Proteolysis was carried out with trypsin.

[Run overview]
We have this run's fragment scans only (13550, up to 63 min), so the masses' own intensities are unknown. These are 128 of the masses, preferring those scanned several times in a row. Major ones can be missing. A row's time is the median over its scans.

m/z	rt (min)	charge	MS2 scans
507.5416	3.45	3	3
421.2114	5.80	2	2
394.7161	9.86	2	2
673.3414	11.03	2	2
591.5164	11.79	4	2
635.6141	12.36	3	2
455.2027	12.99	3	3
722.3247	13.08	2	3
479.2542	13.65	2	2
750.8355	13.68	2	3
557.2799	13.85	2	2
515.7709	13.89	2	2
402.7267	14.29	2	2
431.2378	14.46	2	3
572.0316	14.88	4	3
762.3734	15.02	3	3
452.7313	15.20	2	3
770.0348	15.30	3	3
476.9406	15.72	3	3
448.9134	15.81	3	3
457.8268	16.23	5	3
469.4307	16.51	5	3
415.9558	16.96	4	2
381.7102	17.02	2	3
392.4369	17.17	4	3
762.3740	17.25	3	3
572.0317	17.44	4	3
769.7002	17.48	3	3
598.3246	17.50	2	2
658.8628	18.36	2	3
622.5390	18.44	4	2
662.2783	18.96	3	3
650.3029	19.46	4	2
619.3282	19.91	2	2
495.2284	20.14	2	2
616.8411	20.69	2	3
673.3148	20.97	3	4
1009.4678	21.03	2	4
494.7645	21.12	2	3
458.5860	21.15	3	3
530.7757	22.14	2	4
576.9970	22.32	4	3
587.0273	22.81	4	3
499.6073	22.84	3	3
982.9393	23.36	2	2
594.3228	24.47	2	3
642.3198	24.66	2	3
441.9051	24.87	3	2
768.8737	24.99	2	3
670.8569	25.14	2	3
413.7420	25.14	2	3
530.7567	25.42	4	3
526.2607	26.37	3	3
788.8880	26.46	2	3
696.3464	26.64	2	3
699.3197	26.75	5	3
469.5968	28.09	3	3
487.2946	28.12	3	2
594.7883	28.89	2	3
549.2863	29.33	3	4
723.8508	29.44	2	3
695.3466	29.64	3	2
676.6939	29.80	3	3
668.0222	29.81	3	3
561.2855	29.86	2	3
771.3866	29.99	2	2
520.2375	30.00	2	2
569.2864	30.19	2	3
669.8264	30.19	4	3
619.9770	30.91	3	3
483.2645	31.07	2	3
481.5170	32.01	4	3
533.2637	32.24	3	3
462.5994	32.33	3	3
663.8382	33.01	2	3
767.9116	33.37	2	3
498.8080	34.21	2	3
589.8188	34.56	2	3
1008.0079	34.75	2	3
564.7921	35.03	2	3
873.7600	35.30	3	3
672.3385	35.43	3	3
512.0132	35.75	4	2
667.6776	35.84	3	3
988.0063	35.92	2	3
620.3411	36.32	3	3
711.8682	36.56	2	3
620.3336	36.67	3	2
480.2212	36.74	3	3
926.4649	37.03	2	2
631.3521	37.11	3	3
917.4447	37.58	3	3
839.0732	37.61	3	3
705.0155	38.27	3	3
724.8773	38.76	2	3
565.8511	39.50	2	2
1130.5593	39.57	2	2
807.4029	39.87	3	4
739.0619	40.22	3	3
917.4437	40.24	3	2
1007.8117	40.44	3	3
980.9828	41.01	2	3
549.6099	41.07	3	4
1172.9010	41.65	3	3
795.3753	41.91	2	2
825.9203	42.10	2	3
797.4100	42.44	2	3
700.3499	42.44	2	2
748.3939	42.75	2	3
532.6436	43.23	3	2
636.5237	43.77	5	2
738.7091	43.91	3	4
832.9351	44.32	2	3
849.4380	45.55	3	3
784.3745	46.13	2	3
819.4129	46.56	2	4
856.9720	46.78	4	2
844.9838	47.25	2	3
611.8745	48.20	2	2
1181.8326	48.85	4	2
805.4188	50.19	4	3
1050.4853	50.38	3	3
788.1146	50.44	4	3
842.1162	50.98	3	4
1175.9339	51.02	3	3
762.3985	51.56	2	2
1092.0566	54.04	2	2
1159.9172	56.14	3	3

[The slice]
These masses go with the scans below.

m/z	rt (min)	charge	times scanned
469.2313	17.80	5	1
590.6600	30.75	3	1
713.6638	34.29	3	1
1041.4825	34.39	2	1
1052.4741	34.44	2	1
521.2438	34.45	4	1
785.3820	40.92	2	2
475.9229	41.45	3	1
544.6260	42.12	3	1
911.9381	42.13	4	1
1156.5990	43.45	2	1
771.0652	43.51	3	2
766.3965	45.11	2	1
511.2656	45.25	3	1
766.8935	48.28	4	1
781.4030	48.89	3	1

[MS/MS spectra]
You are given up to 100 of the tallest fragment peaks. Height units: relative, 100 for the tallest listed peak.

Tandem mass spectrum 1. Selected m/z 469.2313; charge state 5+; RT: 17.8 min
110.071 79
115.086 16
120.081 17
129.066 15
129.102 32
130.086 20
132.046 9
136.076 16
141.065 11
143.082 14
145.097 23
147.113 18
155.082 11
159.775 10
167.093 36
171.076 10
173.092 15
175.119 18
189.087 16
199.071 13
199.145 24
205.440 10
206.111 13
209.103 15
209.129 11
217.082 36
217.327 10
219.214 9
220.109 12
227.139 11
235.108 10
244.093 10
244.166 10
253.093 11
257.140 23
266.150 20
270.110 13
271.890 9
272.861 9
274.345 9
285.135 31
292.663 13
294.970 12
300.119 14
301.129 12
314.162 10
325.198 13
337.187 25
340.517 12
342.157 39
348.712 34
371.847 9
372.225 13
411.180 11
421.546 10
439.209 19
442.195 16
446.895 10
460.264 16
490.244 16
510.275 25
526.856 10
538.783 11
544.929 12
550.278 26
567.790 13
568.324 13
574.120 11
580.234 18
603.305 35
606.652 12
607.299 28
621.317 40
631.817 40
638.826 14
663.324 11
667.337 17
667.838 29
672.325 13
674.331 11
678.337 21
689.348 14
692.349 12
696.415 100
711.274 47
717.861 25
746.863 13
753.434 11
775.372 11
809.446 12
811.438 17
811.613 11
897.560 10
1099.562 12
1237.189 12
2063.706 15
Putative peptide: (+57.02)-HFPPAAATDTAADAHDPARPGAK, probability 40%; H(+57.02)FPPAAATDTAADAHDPARPGAK, probability 15%; HFPPAAATDTAADAH(+57.02)DPARPGAK, probability 5%; other, probability 40%
Peak identities for the first candidate: y7 at 696.415, imm. H at 110.071, b2 at 342.157, a1 at 167.093, y12(2+) at 603.305, y7(2+) at 348.712, y1-H2O at 129.102, b5 at 607.299, y10(2+) at 510.275, internal PPAA at 337.187, b6 at 678.337, y1-NH3 at 130.086, internal PPA at 266.150, b3 at 439.209, y1 at 147.113, imm. F at 120.081, y8 at 811.438, y13(2+) at 638.826, y14(2+) at 689.348, y15(2+) at 746.863, y4 at 372.225, internal PAR at 325.198, y11(2+) at 567.790, y10(3+) at 340.517, b3(2+) at 220.109, a2 at 314.162

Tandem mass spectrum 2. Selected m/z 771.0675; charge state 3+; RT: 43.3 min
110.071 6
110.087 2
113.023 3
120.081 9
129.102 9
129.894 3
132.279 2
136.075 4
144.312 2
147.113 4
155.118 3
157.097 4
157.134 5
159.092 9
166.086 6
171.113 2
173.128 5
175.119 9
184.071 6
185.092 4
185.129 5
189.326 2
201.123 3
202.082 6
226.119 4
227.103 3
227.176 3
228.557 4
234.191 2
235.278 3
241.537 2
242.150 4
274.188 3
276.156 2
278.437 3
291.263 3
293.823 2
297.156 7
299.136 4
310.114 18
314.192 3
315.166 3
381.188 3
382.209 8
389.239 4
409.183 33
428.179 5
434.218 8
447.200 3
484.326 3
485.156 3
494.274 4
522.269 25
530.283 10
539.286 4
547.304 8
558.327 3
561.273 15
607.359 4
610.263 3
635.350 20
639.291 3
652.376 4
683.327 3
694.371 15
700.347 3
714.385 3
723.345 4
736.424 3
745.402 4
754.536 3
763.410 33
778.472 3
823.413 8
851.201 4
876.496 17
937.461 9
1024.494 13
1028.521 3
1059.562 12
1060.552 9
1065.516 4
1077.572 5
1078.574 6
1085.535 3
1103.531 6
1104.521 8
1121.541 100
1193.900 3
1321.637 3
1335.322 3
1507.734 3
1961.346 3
Putative peptide: DGHVILQLNSIPSNEFLC(+57.02)VR, probability 99%
Peak identities: y9 at 1121.541, b4 at 409.183, b7 at 763.410, b5 at 522.269, b6 at 635.350, b3 at 310.114, b8 at 876.496, y5 at 694.371, y9(2+) at 561.273, y8 at 1024.494, b10-H2O at 1059.562, y1 at 175.119, y7 at 937.461, b10-NH3 at 1060.552, imm. F at 120.081, y9-NH3 at 1104.521, y4 at 547.304, b7(2+) at 382.209, y3 at 434.218, y6 at 823.413, internal LNS-H2O at 297.156, internal NS at 202.082, y9-H2O at 1103.531, b10 13C at 1078.574, internal NS-H2O at 184.071, imm. H at 110.071, internal SI-CO at 173.128, internal PSNE at 428.179, b10 at 1077.572, b10(2+) at 539.286, internal PS-CO at 157.097, a6 at 607.359, internal PSN at 299.136, internal LQ at 242.150, internal PS at 185.092, b7-H2O at 745.402, a5 at 494.274, internal LNS at 315.166, internal IL at 227.176, a4 at 381.188, internal SI at 201.123, y2 at 274.188

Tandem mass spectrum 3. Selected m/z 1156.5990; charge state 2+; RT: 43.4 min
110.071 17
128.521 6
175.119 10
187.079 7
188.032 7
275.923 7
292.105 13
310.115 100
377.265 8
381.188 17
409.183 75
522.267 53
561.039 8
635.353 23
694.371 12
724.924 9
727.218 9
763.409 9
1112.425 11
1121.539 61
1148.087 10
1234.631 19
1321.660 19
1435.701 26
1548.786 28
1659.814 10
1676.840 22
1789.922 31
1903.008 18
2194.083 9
Putative peptide: DGHVILQLNSIPSNEFLC(+57.02)VR as its M+1 isotope, probability 99%
Peak identities: b3 at 310.115, b4 at 409.183, y9 at 1121.539, b5 at 522.267, y15 at 1789.922, y13 at 1548.786, y12 at 1435.701, b6 at 635.353, y14 at 1676.840, y11 at 1321.660, y10 at 1234.631, y16 at 1903.008, imm. H at 110.071, a4 at 381.188, b3-H2O at 292.105, y5 at 694.371, y14-NH3 at 1659.814, y1 at 175.119, b7 at 763.409

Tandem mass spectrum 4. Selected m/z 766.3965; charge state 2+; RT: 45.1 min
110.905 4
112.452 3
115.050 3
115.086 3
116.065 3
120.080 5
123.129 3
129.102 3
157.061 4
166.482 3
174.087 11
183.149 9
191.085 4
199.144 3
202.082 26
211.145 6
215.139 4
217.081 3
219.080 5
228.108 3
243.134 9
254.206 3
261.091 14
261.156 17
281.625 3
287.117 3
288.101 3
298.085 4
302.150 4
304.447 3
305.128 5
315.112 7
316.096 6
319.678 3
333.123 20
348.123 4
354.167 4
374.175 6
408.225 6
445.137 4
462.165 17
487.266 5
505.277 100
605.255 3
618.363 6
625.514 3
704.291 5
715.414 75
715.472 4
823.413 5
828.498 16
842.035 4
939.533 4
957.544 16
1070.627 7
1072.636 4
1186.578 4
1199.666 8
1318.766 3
Putative peptide: NSMEIEIPLPFGGK, probability 99%
Peak identities: y5 at 505.277, y7 at 715.414, b2 at 202.082, b3 at 333.123, y3 at 261.156, b4 at 462.165, y9 at 957.544, y8 at 828.498, internal ME at 261.091, a2 at 174.087, internal IP-CO at 183.149, internal EI at 243.134, y11 at 1199.666, b3-H2O at 315.112, y10 at 1070.627, y6 at 618.363, internal MEI at 374.175, y4 at 408.225, b3-NH3 at 316.096, internal IP at 211.145, b6 at 704.291, imm. F at 120.080, internal SM at 219.080, a3 at 305.128, b4-NH3 at 445.137, internal PFG at 302.150, internal EI-CO at 215.139, y9-H2O at 939.533, internal SME at 348.123, internal SM-CO at 191.085, y1-H2O at 129.102, internal GG at 115.050

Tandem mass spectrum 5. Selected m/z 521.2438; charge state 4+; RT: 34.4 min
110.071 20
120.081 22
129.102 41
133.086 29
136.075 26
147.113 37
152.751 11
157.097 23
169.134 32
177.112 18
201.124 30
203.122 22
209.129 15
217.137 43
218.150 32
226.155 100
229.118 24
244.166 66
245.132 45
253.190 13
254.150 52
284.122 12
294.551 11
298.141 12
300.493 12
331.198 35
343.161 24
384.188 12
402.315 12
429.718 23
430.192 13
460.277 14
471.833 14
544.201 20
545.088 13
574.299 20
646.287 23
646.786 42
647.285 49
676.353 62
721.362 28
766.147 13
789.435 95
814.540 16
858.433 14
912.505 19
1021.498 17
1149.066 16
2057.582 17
Putative peptide: IMVGADSVQC(+57.02)YHFGWSPK, probability 90%
Peak identities: y2-H2O at 226.155, y2 at 244.166, y10-NH3(2+) 13C at 647.285, b2 at 245.132, a2 at 217.137, y10-NH3(2+) at 646.786, y1-H2O at 129.102, y1 at 147.113, y3 at 331.198, y6 at 721.362, imm. Y at 136.075, internal VGAD at 343.161, y7(2+) at 429.718, y10-H2O(2+) at 646.287, y3-H2O(2+) at 157.097, imm. F at 120.081, imm. H at 110.071, y5 at 574.299, y8 at 1021.498, y7 at 858.433, internal DSVQ at 430.192

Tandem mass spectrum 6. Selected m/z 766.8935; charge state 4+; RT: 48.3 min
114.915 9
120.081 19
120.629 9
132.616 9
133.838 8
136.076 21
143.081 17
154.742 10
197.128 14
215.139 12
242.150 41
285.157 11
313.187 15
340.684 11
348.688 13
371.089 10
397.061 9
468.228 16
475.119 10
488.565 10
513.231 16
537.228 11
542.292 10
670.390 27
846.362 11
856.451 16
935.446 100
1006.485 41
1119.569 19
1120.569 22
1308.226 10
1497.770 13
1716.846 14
Putative peptide: AAVAASGLNTLLEGDGQYTLLAPTNEAFEK, probability 60%; other, probability 40%
Peak identities: y8 at 935.446, b3 at 242.150, y9 at 1006.485, y10 13C at 1120.569, imm. Y at 136.076, y10 at 1119.569, imm. F at 120.081, b2 at 143.081, y8(2+) at 468.228, b10 at 856.451, internal PTNEA at 513.231, b4 at 313.187, internal TL-H2O at 197.128, internal TL at 215.139, internal GLN at 285.157

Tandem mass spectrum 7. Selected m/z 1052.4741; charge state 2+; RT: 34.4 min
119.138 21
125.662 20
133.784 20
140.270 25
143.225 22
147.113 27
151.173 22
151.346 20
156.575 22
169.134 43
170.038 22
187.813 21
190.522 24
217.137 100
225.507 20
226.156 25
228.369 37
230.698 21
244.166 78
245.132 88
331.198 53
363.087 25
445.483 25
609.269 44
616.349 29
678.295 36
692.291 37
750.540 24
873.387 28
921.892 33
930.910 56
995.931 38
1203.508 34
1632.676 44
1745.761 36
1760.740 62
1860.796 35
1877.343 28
Against scan 5, the neutral mass is about 21.99 Da heavier. Shared peaks include scan 5's b2, y1, y2 and y3.
Putative peptide: IMVGADSVQC(+57.02)YHFGWSPK, carrying a sodium ion in place of a proton (+21.982 Da) at an undetermined site, probability 90%
Peak identities: a2 at 217.137, b2 at 245.132, y2 at 244.166, y15 at 1760.740, y3 at 331.198, y13 at 1632.676, b6 at 609.269, y17(2+) at 995.931, b12(2+) at 692.291, b7-H2O at 678.295, b16 at 1860.796, b16-H2O(2+) at 921.892, y1 at 147.113, y2-H2O at 226.156

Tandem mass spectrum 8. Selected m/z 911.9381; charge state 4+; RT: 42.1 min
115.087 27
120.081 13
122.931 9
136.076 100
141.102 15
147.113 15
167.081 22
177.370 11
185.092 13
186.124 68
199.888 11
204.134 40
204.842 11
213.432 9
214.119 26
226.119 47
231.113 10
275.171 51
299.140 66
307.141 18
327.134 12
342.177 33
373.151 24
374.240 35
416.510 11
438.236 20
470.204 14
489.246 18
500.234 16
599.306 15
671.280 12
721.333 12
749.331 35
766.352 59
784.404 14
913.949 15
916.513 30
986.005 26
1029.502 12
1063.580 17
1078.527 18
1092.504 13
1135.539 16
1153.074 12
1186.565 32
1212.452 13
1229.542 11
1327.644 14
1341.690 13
Putative peptide: NVQFNYPQPSVTDVTQNSFHN(+0.98)YFGGSEIVVAGK, probability 65%; NVQFNYPQPSVTDVTQN(+0.98)SFHNYFGGSEIVVAGK, probability 20%; other, probability 15%
Peak identities for the first candidate: imm. Y at 136.076, a2 at 186.124, b6 at 766.352, y3 at 275.171, internal PQ at 226.119, y2 at 204.134, y4 at 374.240, b6-NH3 at 749.331, b3 at 342.177, y10 at 916.513, b2 at 214.119, internal PS-H2O at 167.081, b4 at 489.246, y11 at 1063.580, internal PSVTD at 500.234, y21(2+) at 1135.539, internal PSVTDV at 599.306, y1 at 147.113, y25(2+) at 1327.644, internal PS at 185.092, imm. F at 120.081

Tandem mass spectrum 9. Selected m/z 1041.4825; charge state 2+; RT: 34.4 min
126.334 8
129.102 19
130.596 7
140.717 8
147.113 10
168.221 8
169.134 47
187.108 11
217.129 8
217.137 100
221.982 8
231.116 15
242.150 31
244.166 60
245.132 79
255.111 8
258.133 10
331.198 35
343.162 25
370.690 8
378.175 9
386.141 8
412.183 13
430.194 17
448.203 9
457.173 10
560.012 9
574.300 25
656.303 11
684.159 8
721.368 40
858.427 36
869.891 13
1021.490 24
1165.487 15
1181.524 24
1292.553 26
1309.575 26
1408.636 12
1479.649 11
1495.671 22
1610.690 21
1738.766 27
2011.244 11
Same neutral mass as scan 5, at another charge and at about the same time. The peaks in common include that scan's b2, y1, y2, y3, y5, y6, y7 and y8.
Putative peptide: IMVGADSVQC(+57.02)YHFGWSPK, probability 99%
Peak identities: a2 at 217.137, b2 at 245.132, y2 at 244.166, y6 at 721.368, y7 at 858.427, y3 at 331.198, y15 at 1738.766, y10-NH3 at 1292.553, y10 at 1309.575, y5 at 574.300, internal VGAD at 343.162, y8 at 1021.490, y9 at 1181.524, y12 at 1495.671, y1-H2O at 129.102, internal DSVQ at 430.194, internal MV at 231.116, y15(2+) at 869.891, y11 at 1408.636, internal SV at 187.108, b7-H2O at 656.303, y1 at 147.113

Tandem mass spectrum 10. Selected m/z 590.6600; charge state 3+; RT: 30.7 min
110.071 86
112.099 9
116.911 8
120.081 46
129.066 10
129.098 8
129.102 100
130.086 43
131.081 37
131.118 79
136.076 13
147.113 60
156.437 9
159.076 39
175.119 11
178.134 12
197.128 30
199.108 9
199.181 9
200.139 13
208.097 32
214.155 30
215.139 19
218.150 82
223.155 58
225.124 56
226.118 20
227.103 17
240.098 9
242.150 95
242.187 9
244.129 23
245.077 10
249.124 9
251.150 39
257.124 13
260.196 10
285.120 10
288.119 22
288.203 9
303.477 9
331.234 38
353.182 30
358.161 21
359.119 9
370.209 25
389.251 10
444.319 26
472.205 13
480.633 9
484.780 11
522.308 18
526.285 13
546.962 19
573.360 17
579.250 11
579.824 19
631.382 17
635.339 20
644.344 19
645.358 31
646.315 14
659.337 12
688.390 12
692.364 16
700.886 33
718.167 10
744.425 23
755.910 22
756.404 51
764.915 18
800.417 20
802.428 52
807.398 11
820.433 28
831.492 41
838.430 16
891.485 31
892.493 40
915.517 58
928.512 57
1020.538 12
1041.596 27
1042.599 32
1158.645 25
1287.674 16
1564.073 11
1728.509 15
Putative peptide: LQQLEDKLNN(+0.98)ELLAK, probability 95%
Peak identities: y1-H2O at 129.102, b2 at 242.150, y2 at 218.150, y1 at 147.113, y8 at 915.517, b2-NH3 at 225.124, y7 at 802.428, y13-NH3(2+) at 756.404, y1-NH3 at 130.086, y3 at 331.234, y12(2+) at 700.886, a2 at 214.155, b3-NH3 at 353.182, y14-NH3(2+) at 820.433, y4 at 444.319, b3 at 370.209, y10 at 1158.645, internal DK at 244.129, y13-H2O(2+) at 755.910, internal LED at 358.161, y11-H2O(2+) at 635.339, y10(2+) at 579.824, y11(2+) at 644.344, y13(2+) at 764.915, y9(2+) at 522.308, y5 at 573.360, y11 at 1287.674, b7-NH3 at 838.430, y2-H2O at 200.139, internal QQ at 257.124, internal LNN(+0.98)E at 472.205, y6 at 688.390, internal ED at 245.077, internal NN(+0.98)E at 359.119, internal KL at 242.187

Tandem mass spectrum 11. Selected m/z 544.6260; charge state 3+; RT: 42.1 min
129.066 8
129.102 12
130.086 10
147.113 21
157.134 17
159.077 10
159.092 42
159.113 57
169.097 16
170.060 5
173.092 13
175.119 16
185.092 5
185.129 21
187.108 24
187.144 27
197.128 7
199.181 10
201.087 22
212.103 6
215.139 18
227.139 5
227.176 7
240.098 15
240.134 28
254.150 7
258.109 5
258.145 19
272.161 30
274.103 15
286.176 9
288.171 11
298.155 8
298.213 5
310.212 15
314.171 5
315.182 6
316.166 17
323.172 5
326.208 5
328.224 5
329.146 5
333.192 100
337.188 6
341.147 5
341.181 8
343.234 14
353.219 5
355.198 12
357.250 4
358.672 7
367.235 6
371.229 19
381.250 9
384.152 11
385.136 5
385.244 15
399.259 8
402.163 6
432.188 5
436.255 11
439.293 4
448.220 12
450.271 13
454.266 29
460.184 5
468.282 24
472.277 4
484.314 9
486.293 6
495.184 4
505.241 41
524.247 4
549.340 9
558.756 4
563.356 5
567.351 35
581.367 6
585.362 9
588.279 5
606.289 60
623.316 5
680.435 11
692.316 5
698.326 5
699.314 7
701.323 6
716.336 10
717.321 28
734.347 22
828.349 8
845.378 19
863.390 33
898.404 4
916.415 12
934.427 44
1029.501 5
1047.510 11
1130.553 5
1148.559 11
Putative peptide: VSALLTLAEQTGDWK, probability 99%
Peak identities: y2 at 333.192, y5 at 606.289, a2 at 159.113, y8 at 934.427, imm. W at 159.092, y4 at 505.241, b6-H2O at 567.351, y7 at 863.390, internal SAL at 272.161, b3-H2O at 240.134, y6-NH3 at 717.321, internal LT-CO at 187.144, b2 at 187.108, y6 at 734.347, internal AE at 201.087, y1 at 147.113, internal AL at 185.129, y7-H2O at 845.378, b3 at 258.145, b4 at 371.229, internal LT at 215.139, internal AL-CO at 157.134, y2-NH3 at 316.166, b2-H2O at 169.097, internal EQ-H2O at 240.098, internal TGD at 274.103, internal LLT-H2O at 310.212, internal SALL at 385.244, a4 at 343.234, internal AE-CO at 173.092, y3 at 448.220, y8-H2O at 916.415, y1-H2O at 129.102, b7-H2O at 680.435, y9 at 1047.510, y10 at 1148.559, y6-H2O at 716.336, internal SA at 159.077, internal LL-CO at 199.181, y1-NH3 at 130.086, internal TLA at 286.176, b5 at 484.314, b6 at 585.362, internal ALLT at 399.259, internal LL at 227.176, internal SAL-H2O at 254.150, y6-H2O(2+) at 358.672, internal LT-H2O at 197.128, internal QTGD at 402.163, y2-H2O at 315.182, internal LAE at 314.171, b4-H2O at 353.219, y10-H2O at 1130.553, y9-H2O at 1029.501, internal ALL at 298.213, internal AEQ at 329.146, y5-H2O at 588.279, internal TGDW at 460.184, internal LLT at 328.224, internal EQ at 258.109

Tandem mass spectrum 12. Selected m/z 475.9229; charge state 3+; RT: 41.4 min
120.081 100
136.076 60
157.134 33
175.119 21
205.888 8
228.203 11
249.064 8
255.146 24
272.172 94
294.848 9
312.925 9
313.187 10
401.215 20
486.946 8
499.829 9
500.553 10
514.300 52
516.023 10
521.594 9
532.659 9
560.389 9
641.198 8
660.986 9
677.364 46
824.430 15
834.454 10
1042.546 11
Putative peptide: AIQAAFFYLEPR, probability 99%
Peak identities: imm. F at 120.081, y2 at 272.172, imm. Y at 136.076, y4 at 514.300, y5 at 677.364, a2 at 157.134, y2-NH3 at 255.146, y1 at 175.119, y3 at 401.215, y6 at 824.430, y8 at 1042.546, b3 at 313.187

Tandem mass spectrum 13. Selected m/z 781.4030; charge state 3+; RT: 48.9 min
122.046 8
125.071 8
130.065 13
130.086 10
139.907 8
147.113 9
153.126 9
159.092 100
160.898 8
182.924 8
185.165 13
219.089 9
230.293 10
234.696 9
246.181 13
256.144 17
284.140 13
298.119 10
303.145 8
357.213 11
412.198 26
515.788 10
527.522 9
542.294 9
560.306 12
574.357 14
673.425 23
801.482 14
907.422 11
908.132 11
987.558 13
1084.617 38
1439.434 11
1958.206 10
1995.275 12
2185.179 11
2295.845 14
Putative peptide: IVGGTNASWGEWPWQVSLQVK, probability 90%
Peak identities: imm. W at 159.092, y9 at 1084.617, internal PWQ at 412.198, y6 at 673.425, internal WP-CO at 256.144, y7 at 801.482, y5 at 574.357, y8 at 987.558, a2 at 185.165, internal WP at 284.140, y2 at 246.181, y3-NH3 at 357.213, y1-NH3 at 130.086, y1 at 147.113, b6 at 542.294

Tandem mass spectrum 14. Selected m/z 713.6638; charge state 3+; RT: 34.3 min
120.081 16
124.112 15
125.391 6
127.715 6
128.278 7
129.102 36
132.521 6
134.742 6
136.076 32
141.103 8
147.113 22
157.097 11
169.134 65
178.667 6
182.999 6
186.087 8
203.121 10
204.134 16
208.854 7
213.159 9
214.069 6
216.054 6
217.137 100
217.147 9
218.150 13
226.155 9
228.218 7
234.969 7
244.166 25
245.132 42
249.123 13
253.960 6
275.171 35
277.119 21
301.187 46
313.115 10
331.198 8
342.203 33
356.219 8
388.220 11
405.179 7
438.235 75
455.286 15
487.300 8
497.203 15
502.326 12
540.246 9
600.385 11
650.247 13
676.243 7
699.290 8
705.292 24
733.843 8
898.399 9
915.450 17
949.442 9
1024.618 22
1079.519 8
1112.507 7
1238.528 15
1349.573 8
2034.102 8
Putative peptide: IMVGADSVQC(+57.02)YH(+57.02)FGWSPK, probability 35%; other, probability 65%
Peak identities: a2 at 217.137, b2 at 245.132, y1-H2O at 129.102, imm. Y at 136.076, y2 at 244.166, y1 at 147.113, y7 at 915.450, imm. F at 120.081, y3-H2O(2+) at 157.097, y15(2+) at 898.399, y2-H2O at 226.155, y10-NH3 at 1349.573, y3 at 331.198

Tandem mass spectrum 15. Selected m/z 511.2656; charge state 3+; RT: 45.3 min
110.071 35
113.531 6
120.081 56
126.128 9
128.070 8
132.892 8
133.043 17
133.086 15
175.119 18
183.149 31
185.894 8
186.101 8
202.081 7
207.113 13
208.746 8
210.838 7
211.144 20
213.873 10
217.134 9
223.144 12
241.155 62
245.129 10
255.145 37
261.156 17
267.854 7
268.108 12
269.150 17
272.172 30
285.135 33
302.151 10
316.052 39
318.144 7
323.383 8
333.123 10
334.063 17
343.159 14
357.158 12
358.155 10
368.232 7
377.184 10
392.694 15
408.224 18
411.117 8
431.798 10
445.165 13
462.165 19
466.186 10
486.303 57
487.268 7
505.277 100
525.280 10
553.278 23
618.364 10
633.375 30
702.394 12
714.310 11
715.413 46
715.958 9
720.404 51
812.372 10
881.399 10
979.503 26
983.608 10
The same neutral mass as scan 4, at another charge and at about the same time. Recurring here: that scan's b2, b3, b4, y3, y4, y5, y6 and y7.
Putative peptide: NSMEIEIPLPFGGK, probability 99%
Peak identities: y5 at 505.277, imm. F at 120.081, y7 at 715.413, b4 at 462.165, y4 at 408.224, y3 at 261.156, b3 at 333.123, internal PFG at 302.151, y6 at 618.364, b2 at 202.081

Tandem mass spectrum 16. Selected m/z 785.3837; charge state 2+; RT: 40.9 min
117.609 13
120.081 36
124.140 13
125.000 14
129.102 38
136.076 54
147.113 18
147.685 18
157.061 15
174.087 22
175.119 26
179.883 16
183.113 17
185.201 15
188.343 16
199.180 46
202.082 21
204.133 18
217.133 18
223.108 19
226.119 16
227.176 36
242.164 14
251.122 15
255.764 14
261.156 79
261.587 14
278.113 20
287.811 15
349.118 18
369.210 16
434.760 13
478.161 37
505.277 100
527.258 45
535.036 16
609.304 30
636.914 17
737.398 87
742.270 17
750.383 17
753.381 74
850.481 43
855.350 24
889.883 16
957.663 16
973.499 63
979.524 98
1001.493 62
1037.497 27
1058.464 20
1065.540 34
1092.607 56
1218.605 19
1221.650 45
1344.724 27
Compared with scan 4, this peptide measures about 37.97 Da heavier. Recurring here: scan 4's b2, y3 and y5. Moved by the same mass: scan 4's b6 to 742.270.
Putative peptide: NSM(+15.99)EIEIPLPFGGK with a sodium ion in place of a proton (+21.982 Da); the site is not settled, probability 90%
Peak identities: y5 at 505.277, y9 at 979.524, y3 at 261.156, precursor-CH4SO(2+) at 753.381, b9-CH4SO at 1001.493, y10 at 1092.607, y11 at 1221.650, y1-H2O at 129.102, b4 at 478.161, imm. F at 120.081, b7 at 855.350, a2 at 174.087, b2 at 202.082, y1 at 147.113, y2 at 204.133, b3 at 349.118, b6 at 742.270

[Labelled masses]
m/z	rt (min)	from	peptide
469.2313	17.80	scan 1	(+57.02)-HFPPAAATDTAADAHDPARPGAK (only a guess)
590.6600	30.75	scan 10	LQQLEDKLNN(+0.98)ELLAK
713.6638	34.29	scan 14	IMVGADSVQC(+57.02)YH(+57.02)FGWSPK (only a guess)
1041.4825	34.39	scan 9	IMVGADSVQC(+57.02)YHFGWSPK
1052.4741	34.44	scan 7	IMVGADSVQC(+57.02)YHFGWSPK, carrying a sodium ion in place of a proton (+21.982 Da) at an undetermined site
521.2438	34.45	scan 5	IMVGADSVQC(+57.02)YHFGWSPK
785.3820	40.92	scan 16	NSM(+15.99)EIEIPLPFGGK, carrying a sodium ion in place of a proton (+21.982 Da) at an undetermined site
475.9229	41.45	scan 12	AIQAAFFYLEPR
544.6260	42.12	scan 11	VSALLTLAEQTGDWK
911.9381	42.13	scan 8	NVQFNYPQPSVTDVTQNSFHN(+0.98)YFGGSEIVVAGK (site uncertain)
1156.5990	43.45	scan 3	DGHVILQLNSIPSNEFLC(+57.02)VR as its M+1 isotope
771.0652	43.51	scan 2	DGHVILQLNSIPSNEFLC(+57.02)VR
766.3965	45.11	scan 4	NSMEIEIPLPFGGK
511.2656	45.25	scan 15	NSMEIEIPLPFGGK
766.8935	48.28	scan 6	AAVAASGLNTLLEGDGQYTLLAPTNEAFEK (uncertain)
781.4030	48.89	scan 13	IVGGTNASWGEWPWQVSLQVK